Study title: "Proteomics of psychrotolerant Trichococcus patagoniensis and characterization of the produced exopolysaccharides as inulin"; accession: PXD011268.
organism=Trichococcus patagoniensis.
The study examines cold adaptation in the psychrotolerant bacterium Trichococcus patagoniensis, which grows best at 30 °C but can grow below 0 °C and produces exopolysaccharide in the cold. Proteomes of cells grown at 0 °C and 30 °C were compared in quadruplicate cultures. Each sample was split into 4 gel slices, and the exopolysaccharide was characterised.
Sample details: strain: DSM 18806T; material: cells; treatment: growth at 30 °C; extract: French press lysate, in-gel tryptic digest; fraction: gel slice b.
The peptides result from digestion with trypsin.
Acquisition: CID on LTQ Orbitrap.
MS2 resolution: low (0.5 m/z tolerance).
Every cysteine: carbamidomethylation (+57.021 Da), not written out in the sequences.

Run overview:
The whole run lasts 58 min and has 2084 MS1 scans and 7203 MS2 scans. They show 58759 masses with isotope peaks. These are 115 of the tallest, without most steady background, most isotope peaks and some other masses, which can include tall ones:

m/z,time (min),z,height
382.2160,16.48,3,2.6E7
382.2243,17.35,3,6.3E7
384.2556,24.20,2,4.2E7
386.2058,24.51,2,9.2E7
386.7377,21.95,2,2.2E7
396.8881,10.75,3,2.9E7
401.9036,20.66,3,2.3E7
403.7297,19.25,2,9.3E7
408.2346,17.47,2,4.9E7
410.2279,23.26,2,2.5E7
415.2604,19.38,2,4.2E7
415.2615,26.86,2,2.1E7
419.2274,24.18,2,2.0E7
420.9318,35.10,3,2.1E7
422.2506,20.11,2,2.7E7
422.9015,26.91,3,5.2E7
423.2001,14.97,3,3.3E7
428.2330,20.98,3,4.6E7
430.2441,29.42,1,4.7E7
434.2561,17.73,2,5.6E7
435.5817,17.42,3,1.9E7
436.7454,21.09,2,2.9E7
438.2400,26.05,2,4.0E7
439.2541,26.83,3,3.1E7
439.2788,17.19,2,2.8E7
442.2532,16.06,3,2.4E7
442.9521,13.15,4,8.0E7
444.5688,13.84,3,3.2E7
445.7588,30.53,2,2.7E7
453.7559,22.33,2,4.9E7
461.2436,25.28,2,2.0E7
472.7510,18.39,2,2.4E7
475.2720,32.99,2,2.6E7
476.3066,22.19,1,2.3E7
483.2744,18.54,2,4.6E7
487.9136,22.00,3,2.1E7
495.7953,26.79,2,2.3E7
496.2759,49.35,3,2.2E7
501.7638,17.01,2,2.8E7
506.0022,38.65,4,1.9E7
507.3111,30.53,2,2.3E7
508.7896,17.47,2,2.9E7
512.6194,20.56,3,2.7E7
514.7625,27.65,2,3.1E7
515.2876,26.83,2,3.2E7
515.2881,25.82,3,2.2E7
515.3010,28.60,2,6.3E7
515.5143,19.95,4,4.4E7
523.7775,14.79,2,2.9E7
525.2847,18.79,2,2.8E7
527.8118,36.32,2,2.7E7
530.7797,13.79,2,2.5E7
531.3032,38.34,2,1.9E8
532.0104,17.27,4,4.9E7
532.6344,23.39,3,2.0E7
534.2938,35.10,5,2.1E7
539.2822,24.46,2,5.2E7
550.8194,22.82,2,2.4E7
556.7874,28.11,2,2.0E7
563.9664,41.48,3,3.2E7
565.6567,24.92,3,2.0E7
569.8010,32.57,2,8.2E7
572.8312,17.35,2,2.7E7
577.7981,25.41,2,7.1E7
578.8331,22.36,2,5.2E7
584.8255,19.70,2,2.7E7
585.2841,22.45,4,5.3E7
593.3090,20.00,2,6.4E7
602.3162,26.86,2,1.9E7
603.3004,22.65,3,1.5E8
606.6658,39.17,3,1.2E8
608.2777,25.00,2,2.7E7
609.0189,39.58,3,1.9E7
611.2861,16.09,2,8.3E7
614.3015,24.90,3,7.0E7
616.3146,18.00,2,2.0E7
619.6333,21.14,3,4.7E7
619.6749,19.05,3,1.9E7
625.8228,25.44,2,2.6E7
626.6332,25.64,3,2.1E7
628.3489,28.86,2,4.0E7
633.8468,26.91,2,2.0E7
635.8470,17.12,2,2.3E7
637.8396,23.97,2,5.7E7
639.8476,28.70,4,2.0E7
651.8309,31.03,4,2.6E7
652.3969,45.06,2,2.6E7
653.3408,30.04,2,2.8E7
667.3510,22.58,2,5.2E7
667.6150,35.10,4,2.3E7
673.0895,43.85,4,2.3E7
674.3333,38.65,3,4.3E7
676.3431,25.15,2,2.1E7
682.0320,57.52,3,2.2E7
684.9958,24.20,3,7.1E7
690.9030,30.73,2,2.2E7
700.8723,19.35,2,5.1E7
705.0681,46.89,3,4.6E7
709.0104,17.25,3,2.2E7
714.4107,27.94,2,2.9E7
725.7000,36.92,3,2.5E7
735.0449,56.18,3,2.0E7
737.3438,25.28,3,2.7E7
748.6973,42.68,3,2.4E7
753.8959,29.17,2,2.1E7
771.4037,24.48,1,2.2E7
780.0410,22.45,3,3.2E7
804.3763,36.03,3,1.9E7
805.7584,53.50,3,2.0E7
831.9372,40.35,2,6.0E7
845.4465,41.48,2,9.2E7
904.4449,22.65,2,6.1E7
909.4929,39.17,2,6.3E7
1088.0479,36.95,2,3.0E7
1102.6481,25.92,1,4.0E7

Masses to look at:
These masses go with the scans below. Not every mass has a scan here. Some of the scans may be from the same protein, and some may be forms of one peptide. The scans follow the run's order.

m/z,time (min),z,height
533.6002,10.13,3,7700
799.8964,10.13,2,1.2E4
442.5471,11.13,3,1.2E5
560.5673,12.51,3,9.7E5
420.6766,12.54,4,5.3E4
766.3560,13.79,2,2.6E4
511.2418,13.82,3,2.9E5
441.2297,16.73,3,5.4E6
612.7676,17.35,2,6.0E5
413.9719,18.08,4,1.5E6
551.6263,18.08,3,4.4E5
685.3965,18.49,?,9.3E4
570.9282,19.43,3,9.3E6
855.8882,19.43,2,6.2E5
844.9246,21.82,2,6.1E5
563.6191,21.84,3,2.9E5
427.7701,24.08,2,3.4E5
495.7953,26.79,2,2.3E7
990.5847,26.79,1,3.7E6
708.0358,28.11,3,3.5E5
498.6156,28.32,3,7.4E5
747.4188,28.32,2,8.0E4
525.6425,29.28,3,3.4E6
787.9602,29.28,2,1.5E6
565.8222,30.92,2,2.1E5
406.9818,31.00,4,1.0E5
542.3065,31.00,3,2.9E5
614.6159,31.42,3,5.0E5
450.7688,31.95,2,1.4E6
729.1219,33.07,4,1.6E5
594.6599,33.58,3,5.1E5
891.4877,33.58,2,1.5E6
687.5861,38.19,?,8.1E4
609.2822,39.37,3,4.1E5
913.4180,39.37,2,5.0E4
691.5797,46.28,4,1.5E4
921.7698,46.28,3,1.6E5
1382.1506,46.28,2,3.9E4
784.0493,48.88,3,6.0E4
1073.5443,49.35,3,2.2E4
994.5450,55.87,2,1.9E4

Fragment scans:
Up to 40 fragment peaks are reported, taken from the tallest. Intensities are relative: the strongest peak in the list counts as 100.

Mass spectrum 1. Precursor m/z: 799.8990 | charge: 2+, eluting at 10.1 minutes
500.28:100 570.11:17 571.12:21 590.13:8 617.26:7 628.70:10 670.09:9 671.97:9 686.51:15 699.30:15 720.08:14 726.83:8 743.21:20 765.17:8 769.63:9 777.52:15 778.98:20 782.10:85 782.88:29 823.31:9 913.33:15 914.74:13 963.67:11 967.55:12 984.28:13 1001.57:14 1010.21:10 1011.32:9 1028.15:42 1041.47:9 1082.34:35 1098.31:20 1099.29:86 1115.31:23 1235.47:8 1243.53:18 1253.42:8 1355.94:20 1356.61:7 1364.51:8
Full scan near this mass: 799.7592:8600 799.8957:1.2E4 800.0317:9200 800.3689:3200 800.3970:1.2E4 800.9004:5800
Assignment: NQLQNSNTQAPGQAK, very strong
Source protein: Recombination protein RecT (C8U37_107126, A0A2T5ILQ6)
Fragment annotation:
y5 500.28
y6 571.12
y7 699.30
y10 1001.57
y11 1115.31
y12 1243.53
y13 1356.61
b9 1028.15
b10 1099.29
b12 1253.42
b10-17 1082.34
b12-18 1235.47
b13-17 1364.51
a5 570.11

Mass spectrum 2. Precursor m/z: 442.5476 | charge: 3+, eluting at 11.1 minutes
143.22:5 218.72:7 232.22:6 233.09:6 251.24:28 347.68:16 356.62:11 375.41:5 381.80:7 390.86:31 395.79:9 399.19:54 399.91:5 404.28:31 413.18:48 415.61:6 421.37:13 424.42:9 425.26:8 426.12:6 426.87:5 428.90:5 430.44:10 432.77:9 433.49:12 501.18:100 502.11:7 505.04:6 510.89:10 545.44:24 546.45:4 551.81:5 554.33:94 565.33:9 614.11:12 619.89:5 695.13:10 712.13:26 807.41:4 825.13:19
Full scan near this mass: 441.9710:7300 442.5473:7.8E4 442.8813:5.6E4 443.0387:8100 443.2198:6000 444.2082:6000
Assignment: SMGHNGQIPEGAK, very strong
Source protein: 6-phospho-beta-glucosidase (C8U37_11658, A0A2T5IFV2)
Fragment annotation:
y4 404.28
y5 501.18
y5^2 251.24
y6 614.11
y11^2 554.33
y12^2 619.89
b7 712.13
b7^2 356.62
b8 825.13
b7-17 695.13
b7-18^2 347.68
b8^2 or b4 413.18
y5 iso1 502.11

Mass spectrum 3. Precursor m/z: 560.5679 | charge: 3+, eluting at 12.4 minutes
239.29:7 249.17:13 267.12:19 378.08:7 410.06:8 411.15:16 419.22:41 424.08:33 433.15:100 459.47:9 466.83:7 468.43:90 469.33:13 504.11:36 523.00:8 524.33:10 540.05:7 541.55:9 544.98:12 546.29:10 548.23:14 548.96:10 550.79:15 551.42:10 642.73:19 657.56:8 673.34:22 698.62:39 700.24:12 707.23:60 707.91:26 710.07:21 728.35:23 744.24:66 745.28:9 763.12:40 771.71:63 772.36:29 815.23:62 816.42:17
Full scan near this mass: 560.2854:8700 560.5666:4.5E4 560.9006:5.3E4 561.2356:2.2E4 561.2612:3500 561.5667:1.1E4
Assignment: HEEACTHAADGYYR, very strong
Source protein: Tartronate-semialdehyde synthase (C8U37_12138, A0A2T5ICS6)
Fragment annotation:
y5 673.34
y6 744.24
y7 815.23
y11^2 642.73
y12^2 707.23
y13^2 771.71
b2 267.12
b6 728.35
b7^2 433.15
b9^2 504.11
b2-18 249.17
b3-18 378.08
a2 239.29
a6 700.24
y6 iso1 745.28
y7 iso1 816.42

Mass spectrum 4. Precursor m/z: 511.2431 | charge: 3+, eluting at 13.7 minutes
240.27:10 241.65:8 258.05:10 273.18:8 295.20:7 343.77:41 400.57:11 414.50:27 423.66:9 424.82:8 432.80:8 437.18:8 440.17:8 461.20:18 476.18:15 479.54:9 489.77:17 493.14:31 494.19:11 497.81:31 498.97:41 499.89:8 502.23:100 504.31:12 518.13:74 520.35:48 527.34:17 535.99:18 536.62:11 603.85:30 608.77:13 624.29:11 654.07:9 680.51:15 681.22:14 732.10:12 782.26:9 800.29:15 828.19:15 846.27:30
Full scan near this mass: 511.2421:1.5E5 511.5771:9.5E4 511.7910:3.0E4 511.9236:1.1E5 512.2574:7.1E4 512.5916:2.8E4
Assignment: EKYVPDGGPAGGDGGR, strong
Source protein: GTPase Obg (obg, A0A2T5IKC8)
Fragment annotation:
y5 461.20
y6 518.13
y7^2 295.20
y8^2 343.77
y10 800.29
y10^2 400.57
b2 258.05
b4 520.35
b6 732.10
b8 846.27
b8^2 423.66
b11^2 536.62
b4-18 502.23
b11-18^2 527.34

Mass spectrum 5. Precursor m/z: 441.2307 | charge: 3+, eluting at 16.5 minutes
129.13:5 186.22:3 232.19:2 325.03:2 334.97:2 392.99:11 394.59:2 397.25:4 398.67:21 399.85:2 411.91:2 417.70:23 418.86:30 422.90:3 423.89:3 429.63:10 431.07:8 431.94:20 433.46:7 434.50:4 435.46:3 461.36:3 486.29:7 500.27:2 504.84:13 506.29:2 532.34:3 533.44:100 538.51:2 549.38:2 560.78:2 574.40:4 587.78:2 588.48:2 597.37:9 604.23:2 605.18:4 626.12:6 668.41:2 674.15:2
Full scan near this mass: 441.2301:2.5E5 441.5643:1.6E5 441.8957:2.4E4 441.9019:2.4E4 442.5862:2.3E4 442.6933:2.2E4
Assignment: AGKGGDGMVAFRR, very strong
Source protein: GTPase Obg (obg, A0A2T5IKC8)
Fragment annotation:
y4 549.38
y7^2 418.86
y9^2 504.84
y10^2 533.44
y11^2 597.37
y11^3 398.67
y12^2 626.12
y12^3 417.70
b6 486.29
b8 674.15
b10^2 422.90
b12^2 574.40
y4-17 532.34

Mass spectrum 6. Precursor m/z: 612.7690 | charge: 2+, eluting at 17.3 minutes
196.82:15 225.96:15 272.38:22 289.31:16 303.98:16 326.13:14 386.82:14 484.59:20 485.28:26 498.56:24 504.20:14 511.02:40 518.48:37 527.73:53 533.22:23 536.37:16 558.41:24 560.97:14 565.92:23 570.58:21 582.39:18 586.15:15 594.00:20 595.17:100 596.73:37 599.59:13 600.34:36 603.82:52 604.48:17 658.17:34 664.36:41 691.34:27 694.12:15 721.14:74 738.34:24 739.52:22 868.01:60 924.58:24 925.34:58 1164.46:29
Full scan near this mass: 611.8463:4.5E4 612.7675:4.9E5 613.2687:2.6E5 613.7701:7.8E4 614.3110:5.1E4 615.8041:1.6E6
Assignment: VAEGFGCEAER, very strong
Source protein: Tartronate-semialdehyde synthase (C8U37_12138, A0A2T5ICS6)
Fragment annotation:
y2 303.98
y5 664.36
y6 721.14
y7 868.01
y8 925.34
y9^2 527.73
b6 560.97
y4 or b5 504.20
precursor-18^2 603.82

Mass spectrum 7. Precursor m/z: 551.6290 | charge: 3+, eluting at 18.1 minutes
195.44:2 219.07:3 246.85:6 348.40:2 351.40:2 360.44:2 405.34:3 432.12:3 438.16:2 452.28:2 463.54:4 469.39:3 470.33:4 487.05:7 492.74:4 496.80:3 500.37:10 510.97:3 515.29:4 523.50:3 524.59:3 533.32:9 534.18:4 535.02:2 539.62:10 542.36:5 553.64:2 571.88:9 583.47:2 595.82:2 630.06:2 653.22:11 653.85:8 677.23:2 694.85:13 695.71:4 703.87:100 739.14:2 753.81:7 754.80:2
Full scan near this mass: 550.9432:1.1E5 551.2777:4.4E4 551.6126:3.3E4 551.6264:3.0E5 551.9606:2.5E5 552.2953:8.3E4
Assignment: FVTYIDKDGNPGKAK, very strong
Source protein: 6-phospho-beta-glucosidase (C8U37_11658, A0A2T5IFV2)
Fragment annotation:
y5 500.37
y10^2 515.29
y11^2 571.88
y12^2 653.22
y13^2 703.87
b2 246.85
b4 510.97
b6 739.14
y13-18^2 694.85

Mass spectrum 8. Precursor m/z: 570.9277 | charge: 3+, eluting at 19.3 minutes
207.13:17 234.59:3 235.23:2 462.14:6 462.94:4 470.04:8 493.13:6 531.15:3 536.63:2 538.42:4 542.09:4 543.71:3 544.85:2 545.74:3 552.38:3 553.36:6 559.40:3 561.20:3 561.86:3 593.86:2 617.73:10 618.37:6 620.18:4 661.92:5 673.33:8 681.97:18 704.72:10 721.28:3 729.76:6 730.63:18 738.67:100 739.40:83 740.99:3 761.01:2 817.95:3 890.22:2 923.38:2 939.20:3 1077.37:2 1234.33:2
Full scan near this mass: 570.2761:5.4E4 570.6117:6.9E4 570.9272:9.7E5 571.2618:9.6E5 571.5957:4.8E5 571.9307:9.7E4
Assignment: SFNQSAWGEENGKEK, strong
Source protein: Nucleoside-binding protein (C8U37_10728, A0A2T5ILG2)
Fragment annotation:
y8 890.22
y11^2 617.73
y12^2 681.97
y13^2 738.67
y13^3 493.13
y14^3 542.09
b2 235.23
y13-17^2 730.63
a2 207.13

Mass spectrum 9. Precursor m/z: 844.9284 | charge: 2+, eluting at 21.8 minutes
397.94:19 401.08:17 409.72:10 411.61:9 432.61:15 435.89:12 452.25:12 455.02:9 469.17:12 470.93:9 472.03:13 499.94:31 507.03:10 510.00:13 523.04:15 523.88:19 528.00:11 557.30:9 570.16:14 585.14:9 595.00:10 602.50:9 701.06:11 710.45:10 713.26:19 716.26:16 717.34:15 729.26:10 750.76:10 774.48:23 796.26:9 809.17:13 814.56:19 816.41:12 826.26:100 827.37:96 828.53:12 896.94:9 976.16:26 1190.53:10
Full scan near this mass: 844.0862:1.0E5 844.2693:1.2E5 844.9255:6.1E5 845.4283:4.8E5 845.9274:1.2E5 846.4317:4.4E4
Assignment: GLVQTDVTTGGSVDSPR, very strong
Source protein: 6-phospho-beta-glucosidase (C8U37_11658, A0A2T5IFV2)
Fragment annotation:
y8 774.48
y12 1190.53
y14^2 710.45
y16^2 816.41
b4 397.94
b7 713.26
b8 814.56
b8-18 796.26

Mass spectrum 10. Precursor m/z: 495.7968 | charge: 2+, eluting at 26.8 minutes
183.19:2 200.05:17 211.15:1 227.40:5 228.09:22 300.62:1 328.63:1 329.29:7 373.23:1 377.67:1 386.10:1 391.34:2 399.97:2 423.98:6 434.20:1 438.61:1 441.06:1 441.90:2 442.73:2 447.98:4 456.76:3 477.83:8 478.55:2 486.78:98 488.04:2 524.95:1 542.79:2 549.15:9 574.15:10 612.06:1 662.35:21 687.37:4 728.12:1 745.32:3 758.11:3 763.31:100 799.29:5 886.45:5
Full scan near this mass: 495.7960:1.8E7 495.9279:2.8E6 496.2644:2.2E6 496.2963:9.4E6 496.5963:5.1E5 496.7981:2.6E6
Assignment: NLTLTSTLK, very strong
Source protein: Nucleoside-binding protein (C8U37_10728, A0A2T5ILG2)
Fragment annotation:
y5 549.15
y6 662.35
y7 763.31
b2 228.09
b3 329.29
y7-18 745.32
b4-18 423.98
a2 200.05
precursor-18^2 486.78

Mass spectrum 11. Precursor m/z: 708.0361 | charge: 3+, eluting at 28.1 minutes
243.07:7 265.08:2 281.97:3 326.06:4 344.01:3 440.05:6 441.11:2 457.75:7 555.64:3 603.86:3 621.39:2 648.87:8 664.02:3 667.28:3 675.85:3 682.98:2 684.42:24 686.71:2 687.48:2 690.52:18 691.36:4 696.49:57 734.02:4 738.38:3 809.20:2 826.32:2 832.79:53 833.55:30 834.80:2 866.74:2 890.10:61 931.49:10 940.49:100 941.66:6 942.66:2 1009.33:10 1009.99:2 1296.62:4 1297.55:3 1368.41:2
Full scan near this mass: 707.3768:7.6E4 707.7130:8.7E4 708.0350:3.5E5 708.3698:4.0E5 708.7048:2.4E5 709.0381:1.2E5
Assignment: NQTNPTVAPYAGKYEVTLR, strong
Source protein: Putative competence-damage inducible protein (cinA, A0A2T5ILK9)
Fragment annotation:
y11 1296.62
y11^2 648.87
y12^2 684.42
y13^2 734.02
y15^2 832.79
y15^3 555.64
y16^2 890.10
y17^2 940.49
b2 243.07
b3 344.01
b8 826.32
y17-18^2 931.49
b3-18 326.06
b4-18 440.05
b7-17 738.38
y11 iso1 1297.55

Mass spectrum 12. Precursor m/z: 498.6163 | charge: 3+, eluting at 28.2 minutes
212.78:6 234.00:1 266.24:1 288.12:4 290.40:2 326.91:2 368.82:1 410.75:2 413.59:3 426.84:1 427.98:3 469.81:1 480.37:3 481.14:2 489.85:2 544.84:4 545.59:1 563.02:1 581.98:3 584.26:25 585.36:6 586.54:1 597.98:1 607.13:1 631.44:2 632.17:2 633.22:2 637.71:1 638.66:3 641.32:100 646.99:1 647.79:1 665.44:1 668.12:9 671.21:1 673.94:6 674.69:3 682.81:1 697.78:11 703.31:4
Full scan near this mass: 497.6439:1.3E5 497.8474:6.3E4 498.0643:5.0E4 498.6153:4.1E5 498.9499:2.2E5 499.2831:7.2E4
Assignment: VLNPEDIKPALER, strong
Source protein: Tartronate-semialdehyde synthase (C8U37_12138, A0A2T5ICS6)
Fragment annotation:
y7^2 413.59
y10^2 584.26
y11^2 641.32
y12^2 697.78
b3 326.91
b6 668.12

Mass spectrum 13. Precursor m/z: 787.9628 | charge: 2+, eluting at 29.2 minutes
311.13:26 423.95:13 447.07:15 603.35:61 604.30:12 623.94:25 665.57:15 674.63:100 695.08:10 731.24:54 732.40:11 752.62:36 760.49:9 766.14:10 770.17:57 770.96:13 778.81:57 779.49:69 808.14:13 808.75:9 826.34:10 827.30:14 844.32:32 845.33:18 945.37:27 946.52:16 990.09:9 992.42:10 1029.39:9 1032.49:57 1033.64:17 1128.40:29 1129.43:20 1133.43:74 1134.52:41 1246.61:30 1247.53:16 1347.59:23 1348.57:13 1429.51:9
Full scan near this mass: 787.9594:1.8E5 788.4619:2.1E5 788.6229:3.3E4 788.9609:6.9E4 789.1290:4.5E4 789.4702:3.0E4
Compared with scan 10, the neutral mass is about 584.33 Da heavier. Shifted by that mass: that scan's y5 to 1133.43 (y12 here), y6 to 1246.61 (y13 here), y7 to 1347.59 (y14 here).
Assignment: NLTLTSTLKGVGTAAK, very strong
Source protein: Nucleoside-binding protein (C8U37_10728, A0A2T5ILG2)
Fragment annotation:
y5 447.07
y7 603.35
y9 844.32
y10 945.37
y11 1032.49
y12 1133.43
y13 1246.61
y13^2 623.94
y14 1347.59
y14^2 674.63
b10 1029.39
b11 1128.40
b3-18 311.13
b4-18 423.95
y8 or b7 731.24
b8-18 or y9-18 826.34
b8-17 or y9-17 827.30
precursor-18^2 778.81
y7 iso1 604.30
y9 iso1 845.33
y10 iso1 946.52
y11 iso1 1033.64
b11 iso1 1129.43
y12 iso1 1134.52
y13 iso1 1247.53
y14 iso1 1348.57

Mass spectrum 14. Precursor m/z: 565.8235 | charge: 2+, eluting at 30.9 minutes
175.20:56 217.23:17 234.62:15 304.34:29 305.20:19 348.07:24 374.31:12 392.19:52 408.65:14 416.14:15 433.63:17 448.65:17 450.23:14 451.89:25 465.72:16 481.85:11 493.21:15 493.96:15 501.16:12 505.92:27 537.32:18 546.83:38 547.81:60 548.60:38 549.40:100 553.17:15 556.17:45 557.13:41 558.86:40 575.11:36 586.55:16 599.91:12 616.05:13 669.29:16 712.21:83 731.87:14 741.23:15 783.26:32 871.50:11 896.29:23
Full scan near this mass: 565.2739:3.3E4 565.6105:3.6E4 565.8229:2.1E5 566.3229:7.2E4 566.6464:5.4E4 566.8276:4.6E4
Assignment: SFLAHPAFIK, very strong
Source protein: asparagine synthase (glutamine-hydrolyzing) (C8U37_106129, A0A2T5IMF6)
Fragment annotation:
y5 575.11
y6 712.21
y7 783.26
y7^2 392.19
y8 896.29
y8^2 448.65
b3 348.07
b5 556.17

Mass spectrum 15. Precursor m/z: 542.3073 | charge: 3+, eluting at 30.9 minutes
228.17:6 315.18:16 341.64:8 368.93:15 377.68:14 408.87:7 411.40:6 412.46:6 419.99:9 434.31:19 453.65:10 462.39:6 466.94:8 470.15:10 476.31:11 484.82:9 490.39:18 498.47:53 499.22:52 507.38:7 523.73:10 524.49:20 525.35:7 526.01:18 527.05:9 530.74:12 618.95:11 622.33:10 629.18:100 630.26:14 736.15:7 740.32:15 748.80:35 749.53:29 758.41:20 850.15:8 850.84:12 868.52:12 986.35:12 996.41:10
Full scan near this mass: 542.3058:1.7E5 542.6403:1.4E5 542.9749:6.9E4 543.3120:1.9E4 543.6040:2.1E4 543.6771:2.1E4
Assignment: KFIHIDIEPSQIGK, very strong
Source protein: Tartronate-semialdehyde synthase (C8U37_12138, A0A2T5ICS6)
Fragment annotation:
y6 629.18
y6^2 315.18
y9 986.35
y11^2 618.95
y13^2 748.80
b6^2 377.68
b7^2 434.31
b8 996.41
b8^2 498.47
y9-18^2 484.82
b5-17 622.33
b6-18 736.15
y6 iso1 630.26

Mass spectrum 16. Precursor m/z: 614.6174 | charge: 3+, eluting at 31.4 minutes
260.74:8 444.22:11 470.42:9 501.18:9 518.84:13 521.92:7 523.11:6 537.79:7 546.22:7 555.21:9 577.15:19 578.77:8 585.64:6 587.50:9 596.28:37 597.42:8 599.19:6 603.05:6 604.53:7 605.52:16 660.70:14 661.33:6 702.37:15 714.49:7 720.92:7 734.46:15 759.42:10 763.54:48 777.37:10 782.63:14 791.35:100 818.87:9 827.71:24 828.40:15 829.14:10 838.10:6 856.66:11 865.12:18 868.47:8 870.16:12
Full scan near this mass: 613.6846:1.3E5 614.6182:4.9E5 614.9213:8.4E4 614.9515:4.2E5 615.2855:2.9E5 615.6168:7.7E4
Assignment: LFNM[Oxidation]TNFAHDESIMR, weak; or LFNMTNFAHDESIM[Oxidation]R, very weak
Source protein: GTPase Obg (obg, A0A2T5IKC8)
Fragment annotation (first sequence):
y7^2 444.22
y12^2 734.46
y13^2 791.35
y14^2 865.12
y14^3 577.15
b10^2 604.53
b9-18^2 537.79

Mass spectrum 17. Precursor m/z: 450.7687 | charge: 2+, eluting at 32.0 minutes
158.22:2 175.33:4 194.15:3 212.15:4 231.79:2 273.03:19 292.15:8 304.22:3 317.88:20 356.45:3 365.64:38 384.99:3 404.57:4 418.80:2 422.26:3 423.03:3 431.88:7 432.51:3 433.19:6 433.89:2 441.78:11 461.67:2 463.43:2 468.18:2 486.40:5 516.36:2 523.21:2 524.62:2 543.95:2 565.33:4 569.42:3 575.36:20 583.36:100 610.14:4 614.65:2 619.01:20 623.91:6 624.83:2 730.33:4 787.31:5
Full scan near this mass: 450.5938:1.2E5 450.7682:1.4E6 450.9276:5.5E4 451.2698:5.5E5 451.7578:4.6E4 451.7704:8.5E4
Assignment: LGFPTPIR, very strong
Source protein: asparagine synthase (glutamine-hydrolyzing) (C8U37_106129, A0A2T5IMF6)
Fragment annotation:
y4 486.40
y5 583.36
y5^2 292.15
y6 730.33
y6^2 365.64
y7 787.31
b3 317.88
y5-18 565.33
precursor-18^2 441.78

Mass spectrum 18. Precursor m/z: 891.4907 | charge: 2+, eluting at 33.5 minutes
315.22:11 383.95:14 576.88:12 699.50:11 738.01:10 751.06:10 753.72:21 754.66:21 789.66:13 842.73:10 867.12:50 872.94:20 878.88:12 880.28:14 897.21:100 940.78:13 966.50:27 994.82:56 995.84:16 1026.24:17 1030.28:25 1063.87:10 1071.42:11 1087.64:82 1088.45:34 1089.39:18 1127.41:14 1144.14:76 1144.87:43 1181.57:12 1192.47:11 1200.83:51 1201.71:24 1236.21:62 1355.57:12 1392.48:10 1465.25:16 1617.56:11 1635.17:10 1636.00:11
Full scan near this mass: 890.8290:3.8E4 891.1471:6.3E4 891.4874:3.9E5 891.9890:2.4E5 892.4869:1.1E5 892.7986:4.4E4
Assignment: ELIADLTEPGQQAVVAK, strong
Source protein: GTPase Obg (obg, A0A2T5IKC8)
Fragment annotation:
y9 897.21
y10 1026.24
y11 1127.41
y13 1355.57
y9-17 880.28
b7-18 738.01
b8-18 867.12
b16-18 1617.56

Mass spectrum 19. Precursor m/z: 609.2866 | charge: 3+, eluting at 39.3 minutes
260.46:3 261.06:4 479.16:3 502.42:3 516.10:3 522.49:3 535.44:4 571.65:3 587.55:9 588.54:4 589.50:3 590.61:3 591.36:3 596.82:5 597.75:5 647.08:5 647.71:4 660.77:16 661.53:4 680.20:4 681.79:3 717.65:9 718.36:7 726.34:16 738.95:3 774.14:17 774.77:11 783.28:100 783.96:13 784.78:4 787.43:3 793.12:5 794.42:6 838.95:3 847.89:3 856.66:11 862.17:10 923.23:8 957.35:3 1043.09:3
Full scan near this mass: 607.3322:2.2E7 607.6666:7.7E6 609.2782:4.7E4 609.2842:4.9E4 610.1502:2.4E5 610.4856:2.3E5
Assignment: LFNMTNFAHDESIMR, strong
Source protein: GTPase Obg (obg, A0A2T5IKC8)
Fragment annotation:
y12^2 726.34
y13^2 783.28
y14^2 856.66
b2 261.06
b10-18^2 587.55
y11^2 or b11^2 660.77
y12-18^2 or y12-17^2 717.65
y13-18^2 or y13-17^2 774.77

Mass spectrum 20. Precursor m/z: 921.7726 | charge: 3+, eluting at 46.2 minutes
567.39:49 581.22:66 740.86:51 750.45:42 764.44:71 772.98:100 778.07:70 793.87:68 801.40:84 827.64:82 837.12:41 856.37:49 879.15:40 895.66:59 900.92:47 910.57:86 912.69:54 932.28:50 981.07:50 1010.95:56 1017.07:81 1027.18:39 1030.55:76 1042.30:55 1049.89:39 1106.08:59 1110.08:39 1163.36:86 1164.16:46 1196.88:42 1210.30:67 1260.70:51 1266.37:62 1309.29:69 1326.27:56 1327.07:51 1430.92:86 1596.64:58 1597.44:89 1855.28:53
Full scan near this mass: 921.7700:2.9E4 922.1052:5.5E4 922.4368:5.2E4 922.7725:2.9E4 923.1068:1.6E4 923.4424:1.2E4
Assignment: AAAMYASGIDVIYQAAGDSGNGVFSEAK, strong
Source protein: Nucleoside-binding protein (C8U37_10728, A0A2T5ILG2)
Fragment annotation:
y5 581.22
y21^2 1049.89
y24^2 1210.30
b12 1163.36
b16 1596.64
b17^2 827.64
b22^2 1042.30
b27^2 or y14 1309.29

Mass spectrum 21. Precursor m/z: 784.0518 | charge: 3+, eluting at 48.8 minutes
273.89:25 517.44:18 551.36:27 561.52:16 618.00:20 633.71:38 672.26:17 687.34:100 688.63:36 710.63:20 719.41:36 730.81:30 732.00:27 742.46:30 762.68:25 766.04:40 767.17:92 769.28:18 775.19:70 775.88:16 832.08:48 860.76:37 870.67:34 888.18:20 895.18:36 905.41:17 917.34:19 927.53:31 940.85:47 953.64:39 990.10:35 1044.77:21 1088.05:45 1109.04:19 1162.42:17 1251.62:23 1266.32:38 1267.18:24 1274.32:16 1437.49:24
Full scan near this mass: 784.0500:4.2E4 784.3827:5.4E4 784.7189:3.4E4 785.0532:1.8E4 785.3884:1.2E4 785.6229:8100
Assignment: MFNETNQAADLSDILGIENVR, strong
Source protein: asparagine synthase (glutamine-hydrolyzing) (C8U37_106129, A0A2T5IMF6)
Fragment annotation:
y2 273.89
y4 517.44
y6 687.34
y12^2 672.26
b10^2 561.52
b11^2 618.00
b13 1437.49
b13^2 719.41
b14^2 775.88
b15^2 832.08
b16^2 860.76
b17^2 917.34
b13-18^2 or b13-17^2 710.63

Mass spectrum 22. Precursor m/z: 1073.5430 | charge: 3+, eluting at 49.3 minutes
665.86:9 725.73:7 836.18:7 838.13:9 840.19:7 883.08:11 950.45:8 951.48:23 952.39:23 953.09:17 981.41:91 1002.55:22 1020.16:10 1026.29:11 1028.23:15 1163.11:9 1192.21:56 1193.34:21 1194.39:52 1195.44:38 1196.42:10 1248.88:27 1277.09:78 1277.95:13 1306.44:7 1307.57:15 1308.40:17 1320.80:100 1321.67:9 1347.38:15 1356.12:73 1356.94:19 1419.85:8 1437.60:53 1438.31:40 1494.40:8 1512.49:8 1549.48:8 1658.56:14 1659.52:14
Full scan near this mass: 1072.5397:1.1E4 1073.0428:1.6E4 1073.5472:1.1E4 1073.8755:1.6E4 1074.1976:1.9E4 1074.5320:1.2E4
Assignment: AAAMYASGIDVIYQAAGDSGNGVFSEAKDIVK, strong
Source protein: Nucleoside-binding protein (C8U37_10728, A0A2T5ILG2)
Fragment annotation:
y12 1306.44
y14^2 725.73
y18^2 883.08
y23^2 1192.21
y24^2 1248.88
y25^2 1277.09
y26^2 1320.80
y27^2 1356.12
y28^2 1437.60
y29^3 1002.55
y30^3 1026.29
b9 836.18
b10 951.48
y27-18^2 1347.38
y29-18^2 1494.40

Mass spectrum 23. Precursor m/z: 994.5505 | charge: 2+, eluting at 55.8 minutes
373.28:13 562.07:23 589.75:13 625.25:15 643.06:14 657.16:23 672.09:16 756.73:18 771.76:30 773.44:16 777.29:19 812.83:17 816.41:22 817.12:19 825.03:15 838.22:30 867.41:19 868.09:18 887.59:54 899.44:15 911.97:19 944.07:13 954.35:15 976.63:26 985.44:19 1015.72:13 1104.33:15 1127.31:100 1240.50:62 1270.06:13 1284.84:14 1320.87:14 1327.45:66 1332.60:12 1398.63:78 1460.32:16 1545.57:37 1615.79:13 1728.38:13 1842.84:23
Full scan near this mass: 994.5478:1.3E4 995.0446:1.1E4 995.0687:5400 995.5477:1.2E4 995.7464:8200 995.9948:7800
Assignment: no reliable match

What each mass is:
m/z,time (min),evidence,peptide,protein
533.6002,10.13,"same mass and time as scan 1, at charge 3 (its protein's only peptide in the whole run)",NQLQNSNTQAPGQAK,Recombination protein RecT (A0A2T5ILQ6) (rests on one peptide)
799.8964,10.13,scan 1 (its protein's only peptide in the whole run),NQLQNSNTQAPGQAK,Recombination protein RecT (A0A2T5ILQ6) (rests on one peptide)
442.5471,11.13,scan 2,SMGHNGQIPEGAK,6-phospho-beta-glucosidase (A0A2T5IFV2)
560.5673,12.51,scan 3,HEEACTHAADGYYR,Tartronate-semialdehyde synthase (A0A2T5ICS6)
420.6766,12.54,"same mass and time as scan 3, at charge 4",HEEACTHAADGYYR,Tartronate-semialdehyde synthase (A0A2T5ICS6)
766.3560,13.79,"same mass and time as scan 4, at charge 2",EKYVPDGGPAGGDGGR,obg
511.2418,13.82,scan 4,EKYVPDGGPAGGDGGR,obg
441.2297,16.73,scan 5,AGKGGDGMVAFRR,obg
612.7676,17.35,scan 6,VAEGFGCEAER,Tartronate-semialdehyde synthase (A0A2T5ICS6)
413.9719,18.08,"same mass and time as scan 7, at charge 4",FVTYIDKDGNPGKAK,6-phospho-beta-glucosidase (A0A2T5IFV2)
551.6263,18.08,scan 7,FVTYIDKDGNPGKAK,6-phospho-beta-glucosidase (A0A2T5IFV2)
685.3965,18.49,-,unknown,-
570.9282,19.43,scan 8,SFNQSAWGEENGKEK,Nucleoside-binding protein (A0A2T5ILG2)
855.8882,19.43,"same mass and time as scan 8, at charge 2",SFNQSAWGEENGKEK,Nucleoside-binding protein (A0A2T5ILG2)
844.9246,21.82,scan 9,GLVQTDVTTGGSVDSPR,6-phospho-beta-glucosidase (A0A2T5IFV2)
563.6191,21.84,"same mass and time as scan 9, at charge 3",GLVQTDVTTGGSVDSPR,6-phospho-beta-glucosidase (A0A2T5IFV2)
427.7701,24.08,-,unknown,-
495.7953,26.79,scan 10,NLTLTSTLK,Nucleoside-binding protein (A0A2T5ILG2)
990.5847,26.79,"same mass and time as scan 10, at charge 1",NLTLTSTLK,Nucleoside-binding protein (A0A2T5ILG2)
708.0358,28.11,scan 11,NQTNPTVAPYAGKYEVTLR,cinA
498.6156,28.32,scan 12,VLNPEDIKPALER,Tartronate-semialdehyde synthase (A0A2T5ICS6)
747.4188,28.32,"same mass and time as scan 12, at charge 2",VLNPEDIKPALER,Tartronate-semialdehyde synthase (A0A2T5ICS6)
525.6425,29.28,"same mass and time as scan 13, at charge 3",NLTLTSTLKGVGTAAK,Nucleoside-binding protein (A0A2T5ILG2)
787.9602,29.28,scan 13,NLTLTSTLKGVGTAAK,Nucleoside-binding protein (A0A2T5ILG2)
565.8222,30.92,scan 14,SFLAHPAFIK,asparagine synthase (glutamine-hydrolyzing) (A0A2T5IMF6)
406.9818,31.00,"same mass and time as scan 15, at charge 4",KFIHIDIEPSQIGK,Tartronate-semialdehyde synthase (A0A2T5ICS6)
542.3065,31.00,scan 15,KFIHIDIEPSQIGK,Tartronate-semialdehyde synthase (A0A2T5ICS6)
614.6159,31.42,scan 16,LFNM[Oxidation]TNFAHDESIMR (site uncertain),obg
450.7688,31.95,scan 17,LGFPTPIR,asparagine synthase (glutamine-hydrolyzing) (A0A2T5IMF6)
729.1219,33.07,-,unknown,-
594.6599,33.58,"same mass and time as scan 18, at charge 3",ELIADLTEPGQQAVVAK,obg
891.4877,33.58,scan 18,ELIADLTEPGQQAVVAK,obg
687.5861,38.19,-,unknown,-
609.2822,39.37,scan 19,LFNMTNFAHDESIMR,obg
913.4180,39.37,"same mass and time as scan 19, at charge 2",LFNMTNFAHDESIMR,obg
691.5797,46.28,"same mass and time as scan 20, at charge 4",AAAMYASGIDVIYQAAGDSGNGVFSEAK,Nucleoside-binding protein (A0A2T5ILG2)
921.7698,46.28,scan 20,AAAMYASGIDVIYQAAGDSGNGVFSEAK,Nucleoside-binding protein (A0A2T5ILG2)
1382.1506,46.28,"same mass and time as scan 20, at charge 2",AAAMYASGIDVIYQAAGDSGNGVFSEAK,Nucleoside-binding protein (A0A2T5ILG2)
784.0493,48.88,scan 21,MFNETNQAADLSDILGIENVR,asparagine synthase (glutamine-hydrolyzing) (A0A2T5IMF6)
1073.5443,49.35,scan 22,AAAMYASGIDVIYQAAGDSGNGVFSEAKDIVK,Nucleoside-binding protein (A0A2T5ILG2)
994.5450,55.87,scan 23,unknown,-

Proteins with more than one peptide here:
- Scans 2, 7 and 9: 3 peptides of 6-phospho-beta-glucosidase (C8U37_11658, A0A2T5IFV2). These scans cover residues 28-72 of its 491 residues.
- Scans 3, 6, 12 and 15: 4 peptides of Tartronate-semialdehyde synthase (C8U37_12138, A0A2T5ICS6). These scans cover residues 47-60, 293-306 and 499-522 of its 555 residues.
- Scans 4, 5, 16, 18 and 19: 4 peptides of GTPase Obg (obg, A0A2T5IKC8). These scans cover residues 14-42, 104-120 and 385-399 of its 435 residues.
- Scans 8, 10, 13, 20 and 22: 5 peptides of Nucleoside-binding protein (C8U37_10728, A0A2T5ILG2). These scans cover residues 63-77, 219-250 and 281-296 of its 357 residues.
- Scans 14, 17 and 21: 3 peptides of asparagine synthase (glutamine-hydrolyzing) (C8U37_106129, A0A2T5IMF6). These scans cover residues 166-175, 292-312 and 543-550 of its 625 residues.